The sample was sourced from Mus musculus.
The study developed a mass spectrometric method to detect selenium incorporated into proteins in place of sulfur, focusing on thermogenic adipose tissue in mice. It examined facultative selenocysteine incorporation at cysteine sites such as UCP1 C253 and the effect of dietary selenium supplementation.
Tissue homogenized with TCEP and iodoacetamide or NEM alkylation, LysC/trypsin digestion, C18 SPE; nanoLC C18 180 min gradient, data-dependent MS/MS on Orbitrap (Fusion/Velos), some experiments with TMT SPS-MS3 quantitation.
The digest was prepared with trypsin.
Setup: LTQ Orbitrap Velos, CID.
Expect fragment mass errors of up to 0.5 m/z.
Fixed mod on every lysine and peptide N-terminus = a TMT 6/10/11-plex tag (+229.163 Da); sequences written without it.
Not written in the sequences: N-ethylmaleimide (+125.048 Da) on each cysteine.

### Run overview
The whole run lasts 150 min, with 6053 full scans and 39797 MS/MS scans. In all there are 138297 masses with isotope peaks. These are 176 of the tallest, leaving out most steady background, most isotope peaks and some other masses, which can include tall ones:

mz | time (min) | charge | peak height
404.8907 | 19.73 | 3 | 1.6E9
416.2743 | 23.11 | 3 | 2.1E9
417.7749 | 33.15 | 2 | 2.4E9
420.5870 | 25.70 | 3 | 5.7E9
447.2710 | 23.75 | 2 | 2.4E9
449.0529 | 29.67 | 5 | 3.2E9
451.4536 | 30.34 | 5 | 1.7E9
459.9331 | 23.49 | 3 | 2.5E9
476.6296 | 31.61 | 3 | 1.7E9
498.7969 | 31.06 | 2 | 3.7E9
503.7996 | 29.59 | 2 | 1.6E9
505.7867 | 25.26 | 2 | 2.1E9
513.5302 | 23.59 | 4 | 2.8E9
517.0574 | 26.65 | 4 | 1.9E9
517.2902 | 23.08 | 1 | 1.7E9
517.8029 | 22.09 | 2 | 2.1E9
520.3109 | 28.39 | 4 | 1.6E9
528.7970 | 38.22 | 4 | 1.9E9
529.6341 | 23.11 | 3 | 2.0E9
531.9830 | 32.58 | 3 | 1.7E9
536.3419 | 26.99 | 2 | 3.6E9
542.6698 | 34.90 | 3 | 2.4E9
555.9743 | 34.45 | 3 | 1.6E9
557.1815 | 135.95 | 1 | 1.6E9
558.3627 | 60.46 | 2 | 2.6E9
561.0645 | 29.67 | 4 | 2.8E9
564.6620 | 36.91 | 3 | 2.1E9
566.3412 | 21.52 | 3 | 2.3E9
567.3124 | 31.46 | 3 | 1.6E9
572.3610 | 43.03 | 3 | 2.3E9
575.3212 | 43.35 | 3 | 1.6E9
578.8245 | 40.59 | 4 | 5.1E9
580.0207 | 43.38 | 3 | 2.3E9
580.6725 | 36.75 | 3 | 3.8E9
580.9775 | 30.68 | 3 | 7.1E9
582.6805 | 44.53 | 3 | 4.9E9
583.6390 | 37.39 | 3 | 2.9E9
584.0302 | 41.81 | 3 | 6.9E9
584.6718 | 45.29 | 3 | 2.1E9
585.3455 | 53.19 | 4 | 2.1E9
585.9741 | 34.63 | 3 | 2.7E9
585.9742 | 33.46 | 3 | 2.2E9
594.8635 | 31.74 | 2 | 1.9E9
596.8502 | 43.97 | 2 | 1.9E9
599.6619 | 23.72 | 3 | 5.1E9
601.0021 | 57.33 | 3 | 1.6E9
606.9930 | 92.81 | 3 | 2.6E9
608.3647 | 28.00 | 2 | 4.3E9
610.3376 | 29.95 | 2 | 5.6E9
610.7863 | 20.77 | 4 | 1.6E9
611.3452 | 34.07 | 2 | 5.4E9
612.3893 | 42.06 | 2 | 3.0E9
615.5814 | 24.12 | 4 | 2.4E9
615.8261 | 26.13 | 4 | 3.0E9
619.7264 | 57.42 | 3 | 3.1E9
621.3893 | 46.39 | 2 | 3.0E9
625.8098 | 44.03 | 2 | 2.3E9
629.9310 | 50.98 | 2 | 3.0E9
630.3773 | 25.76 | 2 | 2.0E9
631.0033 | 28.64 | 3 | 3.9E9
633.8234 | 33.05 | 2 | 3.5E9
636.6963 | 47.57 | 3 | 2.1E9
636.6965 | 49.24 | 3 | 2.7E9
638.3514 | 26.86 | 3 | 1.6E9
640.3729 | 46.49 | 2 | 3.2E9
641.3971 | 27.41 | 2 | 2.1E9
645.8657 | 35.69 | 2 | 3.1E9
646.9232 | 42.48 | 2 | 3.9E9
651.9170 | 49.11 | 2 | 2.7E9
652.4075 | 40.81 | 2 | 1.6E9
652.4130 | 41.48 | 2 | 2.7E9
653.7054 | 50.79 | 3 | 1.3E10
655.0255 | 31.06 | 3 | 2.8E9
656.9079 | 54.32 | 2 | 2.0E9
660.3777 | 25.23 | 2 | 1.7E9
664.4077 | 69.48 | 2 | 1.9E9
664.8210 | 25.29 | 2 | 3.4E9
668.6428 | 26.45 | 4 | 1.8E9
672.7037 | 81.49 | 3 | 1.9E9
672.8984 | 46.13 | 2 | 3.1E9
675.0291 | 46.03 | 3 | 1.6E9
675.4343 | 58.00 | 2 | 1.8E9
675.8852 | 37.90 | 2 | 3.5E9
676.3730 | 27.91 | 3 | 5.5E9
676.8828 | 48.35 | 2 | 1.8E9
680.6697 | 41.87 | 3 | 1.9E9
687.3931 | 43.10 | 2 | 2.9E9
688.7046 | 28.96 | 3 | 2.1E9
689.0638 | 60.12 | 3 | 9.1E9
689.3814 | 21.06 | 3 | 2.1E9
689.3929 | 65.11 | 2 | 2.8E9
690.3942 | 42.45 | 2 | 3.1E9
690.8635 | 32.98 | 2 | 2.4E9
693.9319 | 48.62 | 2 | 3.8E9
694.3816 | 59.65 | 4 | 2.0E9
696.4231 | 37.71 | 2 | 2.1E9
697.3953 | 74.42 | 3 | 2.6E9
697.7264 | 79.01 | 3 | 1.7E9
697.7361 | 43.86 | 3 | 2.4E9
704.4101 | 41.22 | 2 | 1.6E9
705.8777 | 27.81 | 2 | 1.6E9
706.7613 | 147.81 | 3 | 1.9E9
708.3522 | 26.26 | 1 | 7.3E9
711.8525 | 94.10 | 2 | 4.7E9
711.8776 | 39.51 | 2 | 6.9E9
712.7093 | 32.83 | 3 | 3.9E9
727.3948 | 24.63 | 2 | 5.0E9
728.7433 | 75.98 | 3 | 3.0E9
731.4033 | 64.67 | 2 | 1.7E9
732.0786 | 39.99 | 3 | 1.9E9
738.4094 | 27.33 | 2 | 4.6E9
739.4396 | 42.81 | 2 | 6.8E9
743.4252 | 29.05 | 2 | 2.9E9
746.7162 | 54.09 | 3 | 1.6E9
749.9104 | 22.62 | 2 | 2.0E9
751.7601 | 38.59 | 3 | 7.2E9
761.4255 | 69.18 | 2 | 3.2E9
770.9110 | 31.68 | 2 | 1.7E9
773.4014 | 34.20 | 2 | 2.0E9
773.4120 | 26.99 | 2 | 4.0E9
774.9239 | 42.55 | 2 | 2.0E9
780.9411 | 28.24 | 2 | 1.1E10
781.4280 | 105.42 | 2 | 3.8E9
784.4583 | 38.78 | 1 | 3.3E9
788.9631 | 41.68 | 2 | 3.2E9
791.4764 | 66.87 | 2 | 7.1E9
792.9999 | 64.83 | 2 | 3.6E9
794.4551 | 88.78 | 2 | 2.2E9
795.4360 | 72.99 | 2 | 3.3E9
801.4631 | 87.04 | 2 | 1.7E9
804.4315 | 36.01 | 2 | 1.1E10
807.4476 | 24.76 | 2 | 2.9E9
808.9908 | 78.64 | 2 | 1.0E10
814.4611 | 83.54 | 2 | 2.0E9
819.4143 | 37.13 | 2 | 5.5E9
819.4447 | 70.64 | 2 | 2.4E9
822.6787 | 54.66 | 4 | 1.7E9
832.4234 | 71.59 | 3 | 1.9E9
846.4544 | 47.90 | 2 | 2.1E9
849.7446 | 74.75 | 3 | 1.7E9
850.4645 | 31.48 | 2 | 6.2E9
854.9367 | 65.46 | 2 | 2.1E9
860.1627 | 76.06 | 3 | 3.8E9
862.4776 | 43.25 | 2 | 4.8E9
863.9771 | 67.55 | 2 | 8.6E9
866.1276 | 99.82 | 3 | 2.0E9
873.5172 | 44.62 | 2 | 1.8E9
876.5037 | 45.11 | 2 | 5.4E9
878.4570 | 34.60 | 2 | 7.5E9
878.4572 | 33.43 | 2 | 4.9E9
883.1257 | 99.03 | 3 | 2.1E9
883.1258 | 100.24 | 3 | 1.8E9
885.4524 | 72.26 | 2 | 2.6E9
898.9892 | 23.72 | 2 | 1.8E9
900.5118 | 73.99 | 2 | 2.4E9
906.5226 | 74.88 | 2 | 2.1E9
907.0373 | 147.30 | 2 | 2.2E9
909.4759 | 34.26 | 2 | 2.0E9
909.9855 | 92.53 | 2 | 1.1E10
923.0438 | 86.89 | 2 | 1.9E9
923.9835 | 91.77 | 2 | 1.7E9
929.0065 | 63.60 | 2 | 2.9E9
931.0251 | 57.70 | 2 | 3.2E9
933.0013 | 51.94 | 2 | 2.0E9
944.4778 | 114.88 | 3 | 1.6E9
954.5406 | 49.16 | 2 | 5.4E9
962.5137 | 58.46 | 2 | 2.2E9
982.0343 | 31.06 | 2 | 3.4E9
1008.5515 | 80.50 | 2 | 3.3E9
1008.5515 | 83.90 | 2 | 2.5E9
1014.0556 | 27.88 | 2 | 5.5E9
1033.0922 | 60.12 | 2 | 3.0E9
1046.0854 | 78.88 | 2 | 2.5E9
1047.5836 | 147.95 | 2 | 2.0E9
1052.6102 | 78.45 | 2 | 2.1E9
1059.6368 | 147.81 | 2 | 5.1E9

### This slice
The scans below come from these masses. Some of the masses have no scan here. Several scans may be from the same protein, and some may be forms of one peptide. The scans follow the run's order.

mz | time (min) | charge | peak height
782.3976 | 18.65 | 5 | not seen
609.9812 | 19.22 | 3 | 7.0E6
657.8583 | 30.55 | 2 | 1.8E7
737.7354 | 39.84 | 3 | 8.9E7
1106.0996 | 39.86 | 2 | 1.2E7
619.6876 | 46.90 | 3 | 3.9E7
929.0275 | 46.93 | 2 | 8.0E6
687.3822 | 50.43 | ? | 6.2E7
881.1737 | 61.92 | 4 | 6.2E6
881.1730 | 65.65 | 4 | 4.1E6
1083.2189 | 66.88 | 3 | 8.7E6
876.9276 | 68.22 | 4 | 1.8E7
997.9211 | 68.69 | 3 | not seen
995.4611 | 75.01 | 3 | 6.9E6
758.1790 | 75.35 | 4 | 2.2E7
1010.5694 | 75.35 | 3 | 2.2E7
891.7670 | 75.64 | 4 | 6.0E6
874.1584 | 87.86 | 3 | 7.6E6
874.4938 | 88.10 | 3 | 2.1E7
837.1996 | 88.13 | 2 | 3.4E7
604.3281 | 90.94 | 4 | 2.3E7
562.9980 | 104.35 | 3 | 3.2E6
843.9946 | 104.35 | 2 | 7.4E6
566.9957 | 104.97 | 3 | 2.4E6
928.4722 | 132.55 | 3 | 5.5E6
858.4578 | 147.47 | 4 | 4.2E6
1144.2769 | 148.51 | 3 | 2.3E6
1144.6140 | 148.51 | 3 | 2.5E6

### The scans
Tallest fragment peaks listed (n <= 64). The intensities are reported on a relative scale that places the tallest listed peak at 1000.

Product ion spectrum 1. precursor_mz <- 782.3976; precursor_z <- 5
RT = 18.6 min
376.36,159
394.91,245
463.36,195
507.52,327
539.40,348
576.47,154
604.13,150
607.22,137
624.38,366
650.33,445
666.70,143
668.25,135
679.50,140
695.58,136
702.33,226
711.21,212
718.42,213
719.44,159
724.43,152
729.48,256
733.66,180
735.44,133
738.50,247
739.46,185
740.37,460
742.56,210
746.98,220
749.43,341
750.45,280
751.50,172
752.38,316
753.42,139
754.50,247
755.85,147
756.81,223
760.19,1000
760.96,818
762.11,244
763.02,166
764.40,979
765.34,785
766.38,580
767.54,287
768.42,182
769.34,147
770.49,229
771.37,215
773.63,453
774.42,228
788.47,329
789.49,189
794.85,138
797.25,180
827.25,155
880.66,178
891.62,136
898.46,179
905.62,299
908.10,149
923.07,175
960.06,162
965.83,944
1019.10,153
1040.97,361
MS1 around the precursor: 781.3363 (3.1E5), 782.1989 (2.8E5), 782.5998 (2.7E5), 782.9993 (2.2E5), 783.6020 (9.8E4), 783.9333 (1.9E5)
Annotation: y1+ +K 376.36, y2+ +S 463.36, y3+ +L 576.47, y5+ +PD 788.47, y5++ 394.91, y7++ +PQ 507.52, y5-H2O+ 770.49, y5+ iso1 789.49
Best hit: GSASNAQQQQQQQQQQQQQQQQQPQPDLSK at M+1
Reliability: 60%
Other contenders: GSASN[Deamidated]AQQQQQQQQQQQQQQQQQPQPDLSK 10%; other 30%
The 1 Da shift has two readings: isotope or deamidation.
Source protein: Glucocorticoid receptor (Nr3c1, P06537), if the peptide is right

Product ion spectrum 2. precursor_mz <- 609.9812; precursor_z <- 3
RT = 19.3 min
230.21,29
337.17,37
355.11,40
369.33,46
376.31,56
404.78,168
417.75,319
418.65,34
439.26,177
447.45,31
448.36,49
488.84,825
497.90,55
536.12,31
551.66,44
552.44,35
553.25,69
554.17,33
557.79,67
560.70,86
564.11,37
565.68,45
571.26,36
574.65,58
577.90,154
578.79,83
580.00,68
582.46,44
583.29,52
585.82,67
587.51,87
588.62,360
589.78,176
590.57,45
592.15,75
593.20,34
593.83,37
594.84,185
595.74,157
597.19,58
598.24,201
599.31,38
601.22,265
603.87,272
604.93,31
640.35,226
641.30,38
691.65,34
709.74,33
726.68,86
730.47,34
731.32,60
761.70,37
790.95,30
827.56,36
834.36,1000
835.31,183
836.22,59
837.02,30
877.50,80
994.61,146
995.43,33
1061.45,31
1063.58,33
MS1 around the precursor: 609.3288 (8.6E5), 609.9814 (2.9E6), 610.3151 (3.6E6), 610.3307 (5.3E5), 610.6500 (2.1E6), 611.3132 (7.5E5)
Annotation: y8+ 834.36, y8++ 417.75, y12++ 594.84, b4+ 640.35, b6++ +PA 404.78, b8+ +SV 994.61, b8++ 497.90, b15++ 827.56, b7-H2O+ 877.50, b8-H2O++ 488.84, b4+ iso1 641.30, y8+ iso1 835.31, b8+ iso1 995.43
Best hit: NPAQPASVPGGM[Oxidation]DVSR
Reliability: 55%
Other contenders: other 45%
Source protein: Glutamyl-tRNA(Gln) amidotransferase subunit A, mitochondrial (Qrsl1, Q9CZN8), if the peptide is right

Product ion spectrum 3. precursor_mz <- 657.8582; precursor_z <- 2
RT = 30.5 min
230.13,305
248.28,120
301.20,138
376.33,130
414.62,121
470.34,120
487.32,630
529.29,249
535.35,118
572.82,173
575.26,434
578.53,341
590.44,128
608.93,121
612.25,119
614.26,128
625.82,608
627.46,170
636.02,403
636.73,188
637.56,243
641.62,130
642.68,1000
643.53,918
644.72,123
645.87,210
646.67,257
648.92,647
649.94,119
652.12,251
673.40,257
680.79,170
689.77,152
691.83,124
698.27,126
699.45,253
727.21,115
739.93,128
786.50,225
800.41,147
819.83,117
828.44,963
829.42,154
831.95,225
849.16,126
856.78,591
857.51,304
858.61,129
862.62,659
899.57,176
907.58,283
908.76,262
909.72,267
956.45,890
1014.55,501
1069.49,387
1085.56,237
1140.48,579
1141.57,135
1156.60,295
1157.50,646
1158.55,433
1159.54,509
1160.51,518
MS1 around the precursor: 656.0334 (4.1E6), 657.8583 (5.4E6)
Annotation: y4+ 487.32, y6+ +GE 673.40, y7+ +L 786.50, y8+ +C 1014.55, b1+ +A 301.20, b2+ +C 529.29, b4+ +LG 699.45, b5+ +E 828.44, b6+ +Q 956.45, b7+ +L 1069.49, b8+ +A 1140.48, y4-NH3+ 470.34, a5+ 800.41, prec-H2O++ 648.92, b5+ iso1 829.42, b8+ iso1 1141.57
Best hit: ACLGEQLAR
Reliability: 99%
Source protein: Cytochrome P450 2J6 (Cyp2j6, O54750)

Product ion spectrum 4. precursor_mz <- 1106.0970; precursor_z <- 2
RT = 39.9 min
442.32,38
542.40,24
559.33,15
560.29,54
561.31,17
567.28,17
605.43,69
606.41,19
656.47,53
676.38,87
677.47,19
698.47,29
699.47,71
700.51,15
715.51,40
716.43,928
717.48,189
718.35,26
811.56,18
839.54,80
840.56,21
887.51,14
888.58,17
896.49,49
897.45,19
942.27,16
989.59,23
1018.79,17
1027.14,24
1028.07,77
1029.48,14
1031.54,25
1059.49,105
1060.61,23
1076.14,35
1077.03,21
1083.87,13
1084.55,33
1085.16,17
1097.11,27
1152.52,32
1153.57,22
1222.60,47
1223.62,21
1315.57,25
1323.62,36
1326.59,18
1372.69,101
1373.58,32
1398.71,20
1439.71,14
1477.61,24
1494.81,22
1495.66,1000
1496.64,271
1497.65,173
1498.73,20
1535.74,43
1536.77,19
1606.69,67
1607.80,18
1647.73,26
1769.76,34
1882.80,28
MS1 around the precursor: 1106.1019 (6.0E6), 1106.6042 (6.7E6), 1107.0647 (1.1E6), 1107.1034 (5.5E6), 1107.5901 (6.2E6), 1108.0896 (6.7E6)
Annotation: y4+ 716.43, y6+ +GD 888.58, y7+ +T 989.59, y8+ +Y 1152.52, y9+ +Y 1315.57, y10+ +G 1372.69, y11+ +Y 1535.74, y12+ +A 1606.69, y13+ +Y 1769.76, y14+ +L 1882.80, b2+ +VL 442.32, b3+ +Y 605.43, b4+ +A 676.38, b5+ +Y 839.54, b6+ +G 896.49, b7+ +Y 1059.49, b8+ +Y 1222.60, b9+ +T 1323.62, b11+ +GD 1495.66, y4-H2O+ 698.47, y4-NH3+ 699.47, b11-H2O+ 1477.61, a7+ 1031.54, prec-H2O++ 1097.11, b3+ iso1 606.41, b4+ iso1 677.47, y4-NH3+ iso1 700.51, y4+ iso1 717.48, b5+ iso1 840.56, b6+ iso1 897.45, b7+ iso1 1060.61, y8+ iso1 1153.57, b8+ iso1 1223.62, y10+ iso1 1373.58, b11+ iso1 1496.64, y11+ iso1 1536.77, y12+ iso1 1607.80
Best hit: VLYAYGYYTGDPSKR
Reliability: 99%
Source protein: Glutathione S-transferase 3, mitochondrial (Mgst3, Q9CPU4)

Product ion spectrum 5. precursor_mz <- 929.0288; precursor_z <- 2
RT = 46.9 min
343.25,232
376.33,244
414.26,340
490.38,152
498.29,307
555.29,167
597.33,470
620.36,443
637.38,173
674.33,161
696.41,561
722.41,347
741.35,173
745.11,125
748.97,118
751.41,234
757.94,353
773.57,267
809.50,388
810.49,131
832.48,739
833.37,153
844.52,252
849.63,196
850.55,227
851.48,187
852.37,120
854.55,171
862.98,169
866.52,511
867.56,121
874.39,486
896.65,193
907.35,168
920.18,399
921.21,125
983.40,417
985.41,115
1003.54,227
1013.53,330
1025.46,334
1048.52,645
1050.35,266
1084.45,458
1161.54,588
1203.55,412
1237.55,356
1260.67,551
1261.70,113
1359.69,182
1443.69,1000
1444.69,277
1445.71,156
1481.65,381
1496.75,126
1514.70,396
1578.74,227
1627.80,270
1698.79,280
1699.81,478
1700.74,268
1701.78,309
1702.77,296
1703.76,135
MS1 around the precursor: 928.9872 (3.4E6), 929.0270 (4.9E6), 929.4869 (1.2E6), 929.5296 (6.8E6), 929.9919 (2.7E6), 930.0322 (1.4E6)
Annotation: y1+ +K 376.33, y3+ +MI 620.36, y5+ +PD 832.48, y7+ +SE 1048.52, y8+ +I 1161.54, y9+ +V 1260.67, y10+ +V 1359.69, y11+ +H 1496.75, y11++ 748.97, b2+ +MH 498.29, b3+ +V 597.33, b4+ +V 696.41, b5+ +I 809.50, b7+ +SE 1025.46, b9+ +PD 1237.55, b11+ +MI 1481.65, b11++ 741.35, prec-H2O++ 920.18, b5+ iso1 810.49, y5+ iso1 833.37, y9+ iso1 1261.70
Best hit: MHVVISEPDMIK
Reliability: 99%
Source protein: Thromboxane-A synthase (Tbxas1, P36423)

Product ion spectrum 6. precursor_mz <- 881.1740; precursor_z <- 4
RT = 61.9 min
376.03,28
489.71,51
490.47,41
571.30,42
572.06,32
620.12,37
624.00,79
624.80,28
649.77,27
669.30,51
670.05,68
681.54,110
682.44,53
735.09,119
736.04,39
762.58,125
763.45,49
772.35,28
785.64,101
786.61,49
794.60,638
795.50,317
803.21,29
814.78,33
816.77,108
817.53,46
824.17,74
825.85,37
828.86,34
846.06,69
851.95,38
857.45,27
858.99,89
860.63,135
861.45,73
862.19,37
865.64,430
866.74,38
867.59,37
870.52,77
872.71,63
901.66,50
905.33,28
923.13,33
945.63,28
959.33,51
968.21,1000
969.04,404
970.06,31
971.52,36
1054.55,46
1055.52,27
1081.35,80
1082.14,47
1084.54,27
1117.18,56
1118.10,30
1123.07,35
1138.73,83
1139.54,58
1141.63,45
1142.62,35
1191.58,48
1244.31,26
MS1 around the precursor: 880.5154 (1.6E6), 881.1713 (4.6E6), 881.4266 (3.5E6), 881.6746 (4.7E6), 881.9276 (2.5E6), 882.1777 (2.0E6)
Annotation: y6+ 905.33, y10++ 681.54, y13++ +DPE 851.95, b5+ 1141.63, b8++ +PVM 735.09, b9++ +Y 816.77, b12++ +STD 968.21, b14++ +PE 1081.35, b15++ +N[Deamidated] 1138.73, y12-H2O++ or y12-NH3++ 785.64, y12++ or y19+++ 794.60
Best hit: YKVEYPVMYSTDPEN[Deamidated]GHM[Oxidation]FNCIQR
Reliability: 90%
Source protein: Glutathione S-transferase 3, mitochondrial (Mgst3, Q9CPU4)

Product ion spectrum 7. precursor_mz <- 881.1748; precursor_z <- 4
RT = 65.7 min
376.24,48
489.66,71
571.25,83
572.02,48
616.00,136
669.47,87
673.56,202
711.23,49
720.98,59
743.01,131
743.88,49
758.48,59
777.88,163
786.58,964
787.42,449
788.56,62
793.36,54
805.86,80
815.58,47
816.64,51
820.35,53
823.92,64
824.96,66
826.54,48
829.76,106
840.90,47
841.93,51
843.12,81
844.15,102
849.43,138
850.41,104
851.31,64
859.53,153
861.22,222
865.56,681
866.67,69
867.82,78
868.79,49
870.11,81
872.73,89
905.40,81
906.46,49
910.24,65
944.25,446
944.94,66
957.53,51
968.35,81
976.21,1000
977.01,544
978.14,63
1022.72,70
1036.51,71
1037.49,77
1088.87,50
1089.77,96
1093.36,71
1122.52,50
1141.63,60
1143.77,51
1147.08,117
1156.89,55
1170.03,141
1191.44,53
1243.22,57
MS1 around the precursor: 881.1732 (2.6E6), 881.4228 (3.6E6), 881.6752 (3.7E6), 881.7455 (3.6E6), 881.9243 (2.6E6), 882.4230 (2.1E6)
Annotation: y5+ 758.48, y6+ +F 905.40, y7+ +M 1036.51, y9++ +GH 616.00, y10++ +N[Deamidated] 673.56, y12++ +PE 786.58, y13++ +D 844.15, b3+ +YKV 849.43, b5+ +EY 1141.63, b5++ 571.25, b7++ +PV 669.47, b8++ +M[Oxidation] 743.01, b12++ 976.21, b17+++ 829.76, y6+ iso1 906.46
Best hit: YKVEYPVM[Oxidation]YSTDPEN[Deamidated]GHMFNCIQR
Reliability: 85%
Other contenders: other 15%
Source protein: Glutathione S-transferase 3, mitochondrial (Mgst3, Q9CPU4)

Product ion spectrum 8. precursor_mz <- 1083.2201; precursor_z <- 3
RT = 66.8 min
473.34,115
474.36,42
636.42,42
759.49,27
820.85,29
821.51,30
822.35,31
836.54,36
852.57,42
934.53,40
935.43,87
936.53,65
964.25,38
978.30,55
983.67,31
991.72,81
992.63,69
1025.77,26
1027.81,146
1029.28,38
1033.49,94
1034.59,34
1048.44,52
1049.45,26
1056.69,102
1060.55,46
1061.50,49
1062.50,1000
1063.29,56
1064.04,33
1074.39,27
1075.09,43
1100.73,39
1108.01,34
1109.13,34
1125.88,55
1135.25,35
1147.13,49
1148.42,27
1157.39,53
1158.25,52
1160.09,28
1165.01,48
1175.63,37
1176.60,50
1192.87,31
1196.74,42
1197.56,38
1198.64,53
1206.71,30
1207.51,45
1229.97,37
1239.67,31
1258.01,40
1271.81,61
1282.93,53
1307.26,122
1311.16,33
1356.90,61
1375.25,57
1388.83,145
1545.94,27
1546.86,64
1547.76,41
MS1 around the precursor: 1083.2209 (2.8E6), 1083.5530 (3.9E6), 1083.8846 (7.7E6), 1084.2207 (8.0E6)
Annotation: y2+ +PK 473.34, y3+ +Y 636.42, y5+ +EA 836.54, y6+ +V 935.43, y7+ +I 1048.44, y19++ 1108.01, b7+ 934.53, b8+ +V 1033.49, b10+ +AA 1175.63, b18++ 991.72, b22++ 1206.71, y17-H2O++ 1027.81, y2+ iso1 474.36, y6+ iso1 936.53, b8+ iso1 1034.59, y7+ iso1 1049.45
Best hit: DGGQYALVAACAAGGQGHAM[Oxidation]IVEAYPK
Reliability: 90%
Source protein: Trifunctional enzyme subunit beta, mitochondrial (Hadhb, Q99JY0)

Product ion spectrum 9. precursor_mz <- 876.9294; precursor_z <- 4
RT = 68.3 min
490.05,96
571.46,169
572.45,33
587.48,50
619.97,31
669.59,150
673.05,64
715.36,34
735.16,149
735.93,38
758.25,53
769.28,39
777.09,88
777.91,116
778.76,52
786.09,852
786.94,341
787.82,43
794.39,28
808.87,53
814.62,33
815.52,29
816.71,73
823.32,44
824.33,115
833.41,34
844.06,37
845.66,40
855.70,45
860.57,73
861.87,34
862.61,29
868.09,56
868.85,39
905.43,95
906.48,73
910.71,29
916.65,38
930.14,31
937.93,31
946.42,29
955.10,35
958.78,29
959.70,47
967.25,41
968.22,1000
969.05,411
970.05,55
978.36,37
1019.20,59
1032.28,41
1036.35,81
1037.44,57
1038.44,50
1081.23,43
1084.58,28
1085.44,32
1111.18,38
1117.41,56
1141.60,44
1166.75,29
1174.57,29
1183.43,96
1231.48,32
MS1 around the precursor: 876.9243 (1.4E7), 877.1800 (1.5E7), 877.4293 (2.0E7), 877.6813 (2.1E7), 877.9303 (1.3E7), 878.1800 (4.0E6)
Against scan 6, this peptide measures about 16.98 Da lighter. Shared peaks include scan 6's b5+, b8++, b12++ and y6+.
Annotation: y5+ 758.25, y6+ +F 905.43, y7+ +M 1036.35, y12++ 786.09, b4++ 490.05, b5+ +Y 1141.60, b5++ 571.46, b7++ +PV 669.59, b8++ +M 735.16, b12++ 968.22, y12-H2O++ or y12-NH3++ 777.09, y7+ iso1 1037.44
Best hit: YKVEYPVMYSTDPENGHMFNCIQR
Reliability: 99%
Source protein: Glutathione S-transferase 3, mitochondrial (Mgst3, Q9CPU4)

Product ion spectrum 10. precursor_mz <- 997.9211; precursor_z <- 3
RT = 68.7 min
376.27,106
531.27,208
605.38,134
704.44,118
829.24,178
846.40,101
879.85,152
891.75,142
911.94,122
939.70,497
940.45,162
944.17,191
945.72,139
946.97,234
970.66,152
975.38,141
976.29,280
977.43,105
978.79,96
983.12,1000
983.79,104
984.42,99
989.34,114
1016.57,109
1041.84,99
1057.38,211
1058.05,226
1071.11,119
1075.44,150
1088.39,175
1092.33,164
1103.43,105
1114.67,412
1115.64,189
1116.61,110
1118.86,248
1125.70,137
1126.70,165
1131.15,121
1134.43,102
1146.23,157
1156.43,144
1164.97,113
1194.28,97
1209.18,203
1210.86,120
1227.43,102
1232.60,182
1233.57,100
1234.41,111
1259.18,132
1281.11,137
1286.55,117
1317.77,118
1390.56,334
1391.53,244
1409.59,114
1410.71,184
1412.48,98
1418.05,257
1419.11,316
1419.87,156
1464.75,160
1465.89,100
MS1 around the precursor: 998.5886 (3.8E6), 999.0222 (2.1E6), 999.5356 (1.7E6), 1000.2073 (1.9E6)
Annotation: y1+ +K 376.27, y4+ +EAQ 704.44, y8+ 1114.67, y15++ 1058.05, y17++ +VD 1164.97, b12++ 939.70, b15++ +PSI 1088.39, b17++ +LE 1209.18, b9-NH3+ 1317.77, y8+ iso1 1115.64
Best hit: YDRVDIIETSVKPSILEAQK
Reliability: 99%
Source protein: Elongator complex protein 1 (Elp1, Q7TT37)

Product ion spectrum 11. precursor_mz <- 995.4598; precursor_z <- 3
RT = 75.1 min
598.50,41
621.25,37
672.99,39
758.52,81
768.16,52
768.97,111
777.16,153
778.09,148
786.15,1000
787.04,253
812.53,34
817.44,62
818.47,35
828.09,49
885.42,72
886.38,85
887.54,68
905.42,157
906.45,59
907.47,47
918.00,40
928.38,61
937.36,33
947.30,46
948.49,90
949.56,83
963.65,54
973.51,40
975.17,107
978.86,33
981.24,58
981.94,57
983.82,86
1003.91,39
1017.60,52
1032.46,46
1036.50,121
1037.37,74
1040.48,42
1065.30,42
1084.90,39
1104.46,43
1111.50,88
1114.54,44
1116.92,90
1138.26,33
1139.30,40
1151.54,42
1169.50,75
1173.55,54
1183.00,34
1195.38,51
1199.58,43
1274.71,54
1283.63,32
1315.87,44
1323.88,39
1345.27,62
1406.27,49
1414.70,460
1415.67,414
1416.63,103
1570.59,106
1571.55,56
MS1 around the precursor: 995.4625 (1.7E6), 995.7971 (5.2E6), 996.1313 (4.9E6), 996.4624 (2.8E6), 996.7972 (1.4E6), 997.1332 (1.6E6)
Relative to scan 9, the neutral mass is about 520.33 Da lighter. The peaks in common include that scan's y5+, y6+, y7+ and y12++. Moved by the same mass: scan 9's b5+ to 621.25 (b3+ here).
Annotation: y5+ 758.52, y6+ +F 905.42, y7+ +M 1036.50, y8+ +H 1173.55, y12+ 1570.59, y12++ 786.15, y15++ +STD 937.36, y21+++ 886.38, b3+ +VEY 621.25, b5+ +PV 817.44, b6+ +M 948.49, b7+ +Y 1111.50, b10+ +STD 1414.70, b15++ 975.17, b16++ +M 1040.48, b5+ iso1 818.47, y7+ iso1 1037.37, b10+ iso1 1415.67, y12+ iso1 1571.55
Best hit: VEYPVMYSTDPENGHMFNCIQR
Reliability: 90%
Source protein: Glutathione S-transferase 3, mitochondrial (Mgst3, Q9CPU4)

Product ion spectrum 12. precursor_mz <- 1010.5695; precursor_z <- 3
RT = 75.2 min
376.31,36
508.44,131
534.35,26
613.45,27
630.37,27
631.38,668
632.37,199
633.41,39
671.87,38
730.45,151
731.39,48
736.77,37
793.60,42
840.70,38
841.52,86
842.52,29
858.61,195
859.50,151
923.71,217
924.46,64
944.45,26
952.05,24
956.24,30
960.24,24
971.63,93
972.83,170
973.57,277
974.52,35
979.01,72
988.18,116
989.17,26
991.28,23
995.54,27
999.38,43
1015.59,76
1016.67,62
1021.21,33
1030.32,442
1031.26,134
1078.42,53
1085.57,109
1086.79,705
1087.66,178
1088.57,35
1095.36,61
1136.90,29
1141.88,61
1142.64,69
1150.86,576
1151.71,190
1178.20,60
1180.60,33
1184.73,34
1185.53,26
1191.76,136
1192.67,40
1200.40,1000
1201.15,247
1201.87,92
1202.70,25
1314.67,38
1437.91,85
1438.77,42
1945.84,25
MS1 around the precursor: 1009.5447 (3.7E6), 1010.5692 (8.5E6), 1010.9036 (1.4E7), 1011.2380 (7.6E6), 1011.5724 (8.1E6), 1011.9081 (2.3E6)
Annotation: y1+ +K 376.31, y3+ +SA 534.35, y4+ +P 631.38, y5+ +V 730.45, y6+ +Q 858.61, y7+ +I 971.63, y8+ +N 1085.57, y9+ +V 1184.73, b5+ 1015.59, b5++ 508.44, b8++ +TPE 671.87, b10++ +EN 793.60, b12++ +ME 923.71, b13++ +V 972.83, b14++ +N 1030.32, b15++ +I 1086.79, b16++ +Q 1150.86, b17++ +V 1200.40, y4-H2O+ 613.45, y6-NH3+ 841.52, b14-H2O++ 1021.21, y4+ iso1 632.37, y5+ iso1 731.39, y6-NH3+ iso1 842.52, b5+ iso1 1016.67
Best hit: LSLKDTPEENMEVNIQVPSAK
Reliability: 99%
Source protein: AHNAK nucleoprotein 2 (Ahnak2, A0A7N9VR94)

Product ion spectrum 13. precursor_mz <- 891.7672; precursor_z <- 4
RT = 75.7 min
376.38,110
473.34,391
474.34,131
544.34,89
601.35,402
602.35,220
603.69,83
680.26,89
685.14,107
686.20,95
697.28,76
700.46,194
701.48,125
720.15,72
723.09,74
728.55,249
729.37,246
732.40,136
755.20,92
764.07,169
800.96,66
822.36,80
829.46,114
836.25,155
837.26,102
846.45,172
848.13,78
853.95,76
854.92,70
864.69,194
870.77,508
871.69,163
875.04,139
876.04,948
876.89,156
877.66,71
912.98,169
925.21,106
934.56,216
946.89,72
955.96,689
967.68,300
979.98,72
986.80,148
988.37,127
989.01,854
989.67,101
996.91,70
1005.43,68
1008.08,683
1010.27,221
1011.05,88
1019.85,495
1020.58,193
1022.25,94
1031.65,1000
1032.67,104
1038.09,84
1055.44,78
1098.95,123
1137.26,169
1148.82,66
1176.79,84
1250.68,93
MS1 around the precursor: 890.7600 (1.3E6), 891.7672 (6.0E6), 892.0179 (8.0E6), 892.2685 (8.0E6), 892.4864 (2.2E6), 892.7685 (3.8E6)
Annotation: y1+ +K 376.38, y2+ +P 473.34, y3+ +A 544.34, y4+ +G 601.35, y5+ +V 700.46, y6+ +E 829.46, y17++ 1055.44, y18++ +S 1098.95, y20++ +GV 1176.79, y21++ +F 1250.68, b8++ 685.14, b9++ +S 728.55, b17+++ 822.36, b19+++ +AS 875.04, b21+++ +LE 955.96, b22+++ +V 989.01, b24+++ +GA 1031.65, y16+++ or b13+++ 680.26, y13++ or b10++ 764.07, y16++ or b13++ 1019.85, y2+ iso1 474.34
Best hit: FKM[Oxidation]PSFGVSAPGKPSLEASLEVGAPK
Reliability: 99%
Source protein: AHNAK nucleoprotein 2 (Ahnak2, A0A7N9VR94)

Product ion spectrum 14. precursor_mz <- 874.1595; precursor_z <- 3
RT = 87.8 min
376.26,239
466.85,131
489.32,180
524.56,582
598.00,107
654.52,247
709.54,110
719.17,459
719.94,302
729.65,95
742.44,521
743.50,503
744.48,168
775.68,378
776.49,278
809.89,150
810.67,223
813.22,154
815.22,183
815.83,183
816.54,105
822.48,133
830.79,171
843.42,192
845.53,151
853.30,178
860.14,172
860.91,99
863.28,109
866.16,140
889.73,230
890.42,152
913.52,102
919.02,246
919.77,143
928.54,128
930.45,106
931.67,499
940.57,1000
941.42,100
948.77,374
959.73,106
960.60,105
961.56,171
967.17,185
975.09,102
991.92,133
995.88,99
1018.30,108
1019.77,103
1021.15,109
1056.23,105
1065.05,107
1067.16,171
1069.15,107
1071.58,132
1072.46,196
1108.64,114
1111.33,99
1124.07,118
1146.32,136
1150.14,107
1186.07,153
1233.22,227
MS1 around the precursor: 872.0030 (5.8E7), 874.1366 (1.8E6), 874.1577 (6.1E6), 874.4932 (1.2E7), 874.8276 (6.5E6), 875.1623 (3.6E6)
Annotation: y1+ +K 376.26, y2+ +I 489.32, y5+ +PGV 742.44, y6+ +T 843.42, y7+ +C 1071.58, b4++ 466.85, b5++ +D 524.56, b6++ +F 598.00, b7++ +I 654.52, b8++ +E 719.17, b9++ +L 775.68, b10++ +C 889.73
Best hit: TEKDDFIELCTPGVIK
Reliability: 99%
Source protein: Glucocorticoid receptor (Nr3c1, P06537)

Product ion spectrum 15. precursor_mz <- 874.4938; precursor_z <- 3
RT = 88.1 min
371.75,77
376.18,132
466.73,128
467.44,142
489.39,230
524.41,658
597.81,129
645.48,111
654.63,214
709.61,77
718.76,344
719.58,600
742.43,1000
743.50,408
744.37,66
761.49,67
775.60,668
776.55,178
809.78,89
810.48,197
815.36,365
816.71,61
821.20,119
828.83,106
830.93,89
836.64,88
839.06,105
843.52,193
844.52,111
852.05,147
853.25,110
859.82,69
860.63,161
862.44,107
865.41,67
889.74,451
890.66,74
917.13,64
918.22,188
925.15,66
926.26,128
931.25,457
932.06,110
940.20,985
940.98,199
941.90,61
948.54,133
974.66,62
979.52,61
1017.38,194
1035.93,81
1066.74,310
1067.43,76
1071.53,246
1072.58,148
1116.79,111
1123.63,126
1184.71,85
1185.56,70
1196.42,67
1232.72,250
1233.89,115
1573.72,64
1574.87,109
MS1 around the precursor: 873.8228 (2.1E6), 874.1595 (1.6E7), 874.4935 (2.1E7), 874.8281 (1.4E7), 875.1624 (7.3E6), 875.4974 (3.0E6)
Annotation: y1+ +K 376.18, y2+ +I 489.39, y4+ +GV 645.48, y5+ +P 742.43, y5++ 371.75, y6+ +T 843.52, y7+ +C 1071.53, y8+ +L 1184.71, y11+ +FIE 1573.72, b4++ 466.73, b5++ +D 524.41, b6++ +F 597.81, b7++ +I 654.63, b8++ +E 718.76, b9++ +L 775.60, b10++ +C 889.74, b11++ +T 940.20, b13++ +PG 1017.38, b14++ +V 1066.74, b12-H2O++ 979.52, y5+ iso1 743.50, y6+ iso1 844.52, y7+ iso1 1072.58, y8+ iso1 1185.56
Best hit: TEKDDFIELCTPGVIK at M+1
Reliability: 99%
Source protein: Glucocorticoid receptor (Nr3c1, P06537)

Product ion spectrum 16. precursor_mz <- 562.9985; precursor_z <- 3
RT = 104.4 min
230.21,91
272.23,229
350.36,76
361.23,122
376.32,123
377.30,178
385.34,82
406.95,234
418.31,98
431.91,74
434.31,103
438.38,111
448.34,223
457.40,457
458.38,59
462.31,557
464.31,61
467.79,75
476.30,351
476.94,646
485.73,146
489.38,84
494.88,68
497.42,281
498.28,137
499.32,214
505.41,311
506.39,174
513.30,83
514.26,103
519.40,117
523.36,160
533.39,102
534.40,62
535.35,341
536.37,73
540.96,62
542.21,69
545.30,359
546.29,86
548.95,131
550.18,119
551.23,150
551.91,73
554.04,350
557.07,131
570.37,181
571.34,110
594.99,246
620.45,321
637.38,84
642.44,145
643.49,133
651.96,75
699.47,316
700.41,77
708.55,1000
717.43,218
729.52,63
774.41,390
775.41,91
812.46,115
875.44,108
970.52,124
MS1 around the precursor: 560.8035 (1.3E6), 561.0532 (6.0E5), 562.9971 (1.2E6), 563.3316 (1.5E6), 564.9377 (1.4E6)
Annotation: y2+ +PR 272.23, y3+ +L 385.34, y4+ +N 499.32, y5+ +A 570.37, y6+ +F 717.43, y7+ +G 774.41, y8+ +T 875.44, y8++ 438.38, y9++ +L 494.88, b4+ 699.47, b5+ +L 812.46, b6++ +T 457.40, b7+ +G 970.52, b9++ +FA 594.99, b10++ +N 651.96, b11++ +L 708.55, b6-H2O++ 448.34, b7-H2O++ 476.94, b7++ or y9-H2O++ 485.73, prec-H2O+++ 557.07, y7+ iso1 775.41
Best hit: DILQLTGFANLPR
Reliability: 99%
Source protein: Semaphorin-3G (Sema3g, Q4LFA9)

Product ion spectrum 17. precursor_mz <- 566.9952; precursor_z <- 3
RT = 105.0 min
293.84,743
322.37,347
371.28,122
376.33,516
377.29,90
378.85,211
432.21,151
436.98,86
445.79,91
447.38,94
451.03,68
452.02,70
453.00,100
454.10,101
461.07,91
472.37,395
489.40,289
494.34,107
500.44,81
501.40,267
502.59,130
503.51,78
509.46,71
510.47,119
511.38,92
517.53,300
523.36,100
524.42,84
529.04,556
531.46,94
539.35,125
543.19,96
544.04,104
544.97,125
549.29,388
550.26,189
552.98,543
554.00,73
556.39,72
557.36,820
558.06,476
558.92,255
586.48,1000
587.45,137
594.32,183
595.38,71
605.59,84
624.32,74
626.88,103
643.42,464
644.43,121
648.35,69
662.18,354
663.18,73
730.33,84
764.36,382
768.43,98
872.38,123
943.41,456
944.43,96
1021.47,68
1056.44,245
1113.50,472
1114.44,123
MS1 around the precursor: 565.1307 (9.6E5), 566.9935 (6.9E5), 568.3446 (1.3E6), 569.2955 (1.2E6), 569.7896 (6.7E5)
Annotation: y1+ +K 376.33, y2+ +L 489.40, y3+ +P 586.48, y3++ 293.84, y4+ +G 643.42, y4++ 322.37, y5++ +L 378.85, b4+ 872.38, b5+ +A 943.41, b5++ 472.37, b6+ +L 1056.44, b6++ 529.04, b7+ +G 1113.50, b7++ 557.36, b9++ +PL 662.18, y1+ iso1 377.29, y3+ iso1 587.45, b5+ iso1 944.43, b7+ iso1 1114.44
Best hit: CWDIALGPLK
Reliability: 99%
Source protein: ER membrane protein complex subunit 4 (Emc4, Q9CZX9)

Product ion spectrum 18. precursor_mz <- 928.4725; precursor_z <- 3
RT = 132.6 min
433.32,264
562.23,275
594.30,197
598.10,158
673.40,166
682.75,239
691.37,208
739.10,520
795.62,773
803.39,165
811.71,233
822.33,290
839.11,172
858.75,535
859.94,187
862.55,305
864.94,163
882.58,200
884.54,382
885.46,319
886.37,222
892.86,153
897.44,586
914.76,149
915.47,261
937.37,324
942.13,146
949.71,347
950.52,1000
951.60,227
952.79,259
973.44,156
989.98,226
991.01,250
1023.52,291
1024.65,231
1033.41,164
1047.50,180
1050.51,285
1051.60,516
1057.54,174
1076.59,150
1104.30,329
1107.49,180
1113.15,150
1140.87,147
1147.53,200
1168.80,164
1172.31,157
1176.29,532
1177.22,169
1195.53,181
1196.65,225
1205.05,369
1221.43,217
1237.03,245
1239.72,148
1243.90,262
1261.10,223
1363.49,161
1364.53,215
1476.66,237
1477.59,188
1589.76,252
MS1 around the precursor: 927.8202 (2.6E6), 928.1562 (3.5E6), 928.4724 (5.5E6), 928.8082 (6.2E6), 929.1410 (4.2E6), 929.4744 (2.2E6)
Annotation: y2+ +GK 433.32, y3+ +E 562.23, y4+ +E 691.37, y5+ +M 822.33, y6+ +D 937.37, y7+ +L 1050.51, y8+ +G 1107.49, y20++ 1221.43, b5+ 862.55, b7+ +GN 1033.41, b8+ +N 1147.53, b10+ +SE 1363.49, b10++ 682.75, b11+ +I 1476.66, b11++ 739.10, b12+ +L 1589.76, b12++ 795.62, b13++ +S 839.11, b17++ 1047.50, b19++ +EE 1176.29, b20++ +G 1205.05, b20-H2O++ 1195.53, b10-H2O++ or y4-H2O+ 673.40, b11+ iso1 1477.59
Best hit: LADFWGNNSEILSGLDMEEGK
Reliability: 99%
Source protein: Transport and Golgi organization 2 homolog (Tango2, P54797)

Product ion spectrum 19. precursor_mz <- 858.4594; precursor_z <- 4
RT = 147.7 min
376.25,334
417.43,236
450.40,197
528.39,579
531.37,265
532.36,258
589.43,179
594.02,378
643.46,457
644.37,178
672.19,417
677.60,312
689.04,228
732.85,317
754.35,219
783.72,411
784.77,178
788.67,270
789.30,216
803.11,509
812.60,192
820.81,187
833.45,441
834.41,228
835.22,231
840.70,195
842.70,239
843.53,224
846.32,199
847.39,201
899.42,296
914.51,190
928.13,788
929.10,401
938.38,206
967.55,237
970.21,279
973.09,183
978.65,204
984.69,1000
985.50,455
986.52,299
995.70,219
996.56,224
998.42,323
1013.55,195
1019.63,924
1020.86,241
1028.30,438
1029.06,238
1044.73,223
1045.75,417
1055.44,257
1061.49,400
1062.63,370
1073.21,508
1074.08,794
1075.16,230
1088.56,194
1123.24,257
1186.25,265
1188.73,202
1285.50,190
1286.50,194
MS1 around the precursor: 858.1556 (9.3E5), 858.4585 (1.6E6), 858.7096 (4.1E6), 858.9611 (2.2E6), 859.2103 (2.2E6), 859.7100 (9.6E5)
Annotation: y1+ +K 376.25, y4+ +GGV 589.43, y6+ +PF 833.45, y6++ 417.43, y7+ +C 1061.49, y7++ 531.37, y10++ +SVE 689.04, y15++ 938.38, y16++ +N 995.70, y19++ +VGV 1123.24, y20++ +M 1188.73, b6+ 899.42, b7+ +V 998.42, b8+ +G 1055.44, b10+ +MV 1285.50, b16++ 928.13, b17++ +I 984.69, b18++ +S 1028.30, y6+ iso1 834.41
Best hit: VAEQLEVGMVGVNEGLISSVECPFGGVK
Reliability: 99%
Source protein: Succinate-semialdehyde dehydrogenase, mitochondrial (Aldh5a1, Q8BWF0)

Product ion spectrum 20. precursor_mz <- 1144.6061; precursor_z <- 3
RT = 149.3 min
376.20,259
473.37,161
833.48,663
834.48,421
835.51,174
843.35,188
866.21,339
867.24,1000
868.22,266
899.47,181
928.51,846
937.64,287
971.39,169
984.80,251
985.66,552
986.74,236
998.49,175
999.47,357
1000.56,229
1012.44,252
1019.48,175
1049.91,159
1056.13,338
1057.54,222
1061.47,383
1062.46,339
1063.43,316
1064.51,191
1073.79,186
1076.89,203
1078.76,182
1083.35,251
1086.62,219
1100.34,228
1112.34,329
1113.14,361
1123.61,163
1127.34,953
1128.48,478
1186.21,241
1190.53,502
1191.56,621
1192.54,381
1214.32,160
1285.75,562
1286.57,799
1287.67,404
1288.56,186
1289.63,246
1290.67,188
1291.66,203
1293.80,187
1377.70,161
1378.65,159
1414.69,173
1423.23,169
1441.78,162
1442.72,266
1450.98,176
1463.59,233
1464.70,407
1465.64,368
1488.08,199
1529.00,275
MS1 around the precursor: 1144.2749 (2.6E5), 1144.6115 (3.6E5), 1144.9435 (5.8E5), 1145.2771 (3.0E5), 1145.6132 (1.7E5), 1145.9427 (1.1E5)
Against scan 19, the neutral mass is about 0.99 Da heavier. Recurring here: scan 19's b6+, b7+, b10+, b16++, y1+, y6+, y7+ and y19++.
Annotation: y1+ +K 376.20, y6+ 833.48, y7+ +C 1061.47, y8+ +E 1190.53, y9+ +V 1289.63, y11+ +SS 1463.59, y19++ 1123.61, b6+ 899.47, b7+ +V 998.49, b10+ +GMV 1285.75, b12+ +GV 1441.78, b14++ +N[Deamidated]E 843.35, b16++ +GL 928.51, b21++ 1186.21, b25++ 1450.98, b27++ +GV 1529.00, b18-H2O++ 1019.48, y6+ iso1 834.48, y9+ iso1 1290.67
Best hit: VAEQLEVGMVGVN[Deamidated]EGLISSVECPFGGVK
Reliability: 60%
Other contenders: VAEQ[Deamidated]LEVGMVGVNEGLISSVECPFGGVK 5%; other 35%
The fragments leave the site open.
Source protein: Succinate-semialdehyde dehydrogenase, mitochondrial (Aldh5a1, Q8BWF0), if the peptide is right

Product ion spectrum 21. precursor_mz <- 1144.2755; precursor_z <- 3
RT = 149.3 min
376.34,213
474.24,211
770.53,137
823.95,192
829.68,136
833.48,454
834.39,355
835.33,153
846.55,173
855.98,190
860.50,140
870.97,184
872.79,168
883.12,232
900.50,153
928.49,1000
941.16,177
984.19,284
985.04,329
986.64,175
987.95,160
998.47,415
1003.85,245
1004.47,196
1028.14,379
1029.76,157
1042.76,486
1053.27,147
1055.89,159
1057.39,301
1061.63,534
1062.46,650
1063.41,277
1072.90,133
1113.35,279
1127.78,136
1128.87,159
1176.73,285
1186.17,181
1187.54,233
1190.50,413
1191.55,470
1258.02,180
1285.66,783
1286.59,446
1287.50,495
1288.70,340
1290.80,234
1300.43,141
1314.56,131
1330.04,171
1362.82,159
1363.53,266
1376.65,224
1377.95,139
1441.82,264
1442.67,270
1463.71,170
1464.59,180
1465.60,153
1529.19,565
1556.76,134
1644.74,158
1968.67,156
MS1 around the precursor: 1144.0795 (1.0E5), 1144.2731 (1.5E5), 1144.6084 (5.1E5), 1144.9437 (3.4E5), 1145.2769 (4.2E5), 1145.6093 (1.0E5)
The same neutral mass as scan 19, at another charge, but 2 min later. The peaks in common include that scan's b7+, b10+, b16++, b18++, y1+, y6+ and y7+.
Annotation: y1+ +K 376.34, y6+ 833.48, y7+ +C 1061.63, y8+ +E 1190.50, y10+ +SV 1376.65, y11+ +S 1463.71, b5+ 770.53, b7+ +EV 998.47, b10+ +GMV 1285.66, b12+ +GV 1441.82, b16++ 928.49, b18++ +IS 1028.14, y16-H2O++ 986.64, y25-H2O++ 1442.67, b19-H2O++ 1062.46, b21-H2O++ 1176.73, b22-H2O++ 1290.80, b10+ iso1 1286.59, y11+ iso1 1464.59
Best hit: VAEQLEVGMVGVNEGLISSVECPFGGVK
Reliability: 90%
Source protein: Succinate-semialdehyde dehydrogenase, mitochondrial (Aldh5a1, Q8BWF0)

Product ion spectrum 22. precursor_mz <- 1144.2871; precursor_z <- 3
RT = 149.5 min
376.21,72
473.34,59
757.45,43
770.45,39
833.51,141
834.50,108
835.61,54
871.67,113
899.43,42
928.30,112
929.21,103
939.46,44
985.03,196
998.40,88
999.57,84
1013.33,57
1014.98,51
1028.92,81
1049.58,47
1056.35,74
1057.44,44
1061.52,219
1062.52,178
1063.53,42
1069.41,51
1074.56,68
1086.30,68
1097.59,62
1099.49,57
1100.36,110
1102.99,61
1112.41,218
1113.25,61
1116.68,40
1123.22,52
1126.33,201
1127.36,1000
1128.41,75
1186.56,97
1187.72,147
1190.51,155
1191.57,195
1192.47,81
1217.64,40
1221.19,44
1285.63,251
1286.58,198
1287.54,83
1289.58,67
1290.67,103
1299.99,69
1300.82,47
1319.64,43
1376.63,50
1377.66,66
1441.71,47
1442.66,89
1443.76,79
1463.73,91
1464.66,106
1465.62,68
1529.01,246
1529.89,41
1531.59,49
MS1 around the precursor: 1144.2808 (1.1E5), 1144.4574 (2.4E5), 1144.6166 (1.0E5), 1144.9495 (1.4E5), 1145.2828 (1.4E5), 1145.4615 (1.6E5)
The same neutral mass as scan 19, at another charge, but 2 min later. The peaks in common include scan 19's b7+, b10+, b16++, b17++, y1+, y6+, y7+ and y19++.
Annotation: y1+ +K 376.21, y6+ 833.51, y7+ +C 1061.52, y8+ +E 1190.51, y9+ +V 1289.58, y10+ +S 1376.63, y11+ +S 1463.73, y19++ 1123.22, b5+ 770.45, b6+ +E 899.43, b7+ +V 998.40, b9+ +GM 1186.56, b10+ +V 1285.63, b12+ +GV 1441.71, b15++ +NEG 871.67, b16++ +L 928.30, b17++ +I 985.03, y25-H2O++ 1442.66, b22-H2O++ 1290.67, y7+ iso1 1062.52, b10+ iso1 1286.58
Best hit: VAEQLEVGMVGVNEGLISSVECPFGGVK
Reliability: 90%
Source protein: Succinate-semialdehyde dehydrogenase, mitochondrial (Aldh5a1, Q8BWF0)

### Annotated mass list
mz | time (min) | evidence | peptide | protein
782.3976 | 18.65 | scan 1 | GSASNAQQQQQQQQQQQQQQQQQPQPDLSK at M+1 (uncertain) | Nr3c1, if the peptide is right
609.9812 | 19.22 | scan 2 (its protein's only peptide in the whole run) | NPAQPASVPGGM[Oxidation]DVSR (uncertain) | Qrsl1, if the peptide is right (rests on one peptide)
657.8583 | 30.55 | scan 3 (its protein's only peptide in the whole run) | ACLGEQLAR | Cyp2j6 (rests on one peptide)
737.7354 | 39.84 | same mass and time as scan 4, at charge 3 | VLYAYGYYTGDPSKR | Mgst3
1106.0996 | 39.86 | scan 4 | VLYAYGYYTGDPSKR | Mgst3
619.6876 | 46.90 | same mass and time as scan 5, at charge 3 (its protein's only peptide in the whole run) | MHVVISEPDMIK | Tbxas1 (rests on one peptide)
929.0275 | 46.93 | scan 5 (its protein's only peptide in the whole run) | MHVVISEPDMIK | Tbxas1 (rests on one peptide)
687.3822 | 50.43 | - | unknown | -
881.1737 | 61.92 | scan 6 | YKVEYPVMYSTDPEN[Deamidated]GHM[Oxidation]FNCIQR | Mgst3
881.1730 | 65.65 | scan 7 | YKVEYPVM[Oxidation]YSTDPEN[Deamidated]GHMFNCIQR | Mgst3
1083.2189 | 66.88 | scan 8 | DGGQYALVAACAAGGQGHAM[Oxidation]IVEAYPK | Hadhb
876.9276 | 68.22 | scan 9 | YKVEYPVMYSTDPENGHMFNCIQR | Mgst3
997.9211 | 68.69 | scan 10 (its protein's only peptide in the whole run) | YDRVDIIETSVKPSILEAQK | Elp1 (rests on one peptide)
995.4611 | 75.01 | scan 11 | VEYPVMYSTDPENGHMFNCIQR | Mgst3
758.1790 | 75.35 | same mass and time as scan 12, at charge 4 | LSLKDTPEENMEVNIQVPSAK | Ahnak2
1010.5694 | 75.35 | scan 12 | LSLKDTPEENMEVNIQVPSAK | Ahnak2
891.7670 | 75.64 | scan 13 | FKM[Oxidation]PSFGVSAPGKPSLEASLEVGAPK | Ahnak2
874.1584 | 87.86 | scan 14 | TEKDDFIELCTPGVIK | Nr3c1
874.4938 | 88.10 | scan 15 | TEKDDFIELCTPGVIK at M+1 | Nr3c1
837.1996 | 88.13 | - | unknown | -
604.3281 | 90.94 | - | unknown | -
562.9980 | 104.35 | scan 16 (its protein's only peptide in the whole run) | DILQLTGFANLPR | Sema3g (rests on one peptide)
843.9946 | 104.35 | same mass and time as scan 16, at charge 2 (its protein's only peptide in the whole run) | DILQLTGFANLPR | Sema3g (rests on one peptide)
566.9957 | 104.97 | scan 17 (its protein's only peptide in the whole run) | CWDIALGPLK | Emc4 (rests on one peptide)
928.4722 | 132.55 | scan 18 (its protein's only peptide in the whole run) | LADFWGNNSEILSGLDMEEGK | Tango2 (rests on one peptide)
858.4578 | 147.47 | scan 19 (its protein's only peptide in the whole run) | VAEQLEVGMVGVNEGLISSVECPFGGVK | Aldh5a1 (rests on one peptide)
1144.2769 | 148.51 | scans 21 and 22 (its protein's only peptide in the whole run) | VAEQLEVGMVGVNEGLISSVECPFGGVK | Aldh5a1 (rests on one peptide)
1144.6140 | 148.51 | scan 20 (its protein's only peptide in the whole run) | VAEQLEVGMVGVN[Deamidated]EGLISSVECPFGGVK (uncertain) | Aldh5a1, if the peptide is right (rests on one peptide)

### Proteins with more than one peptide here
- Scans 4, 6, 7, 9 and 11: 3 peptides of Glutathione S-transferase 3, mitochondrial (Mgst3, Q9CPU4). These scans cover residues 36-59 and 98-112 of its 153 residues.
- Scans 12 and 13: 2 peptides of AHNAK nucleoprotein 2 (Ahnak2, A0A7N9VR94). These scans cover residues 455-475 and 499-524 of its 3501 residues.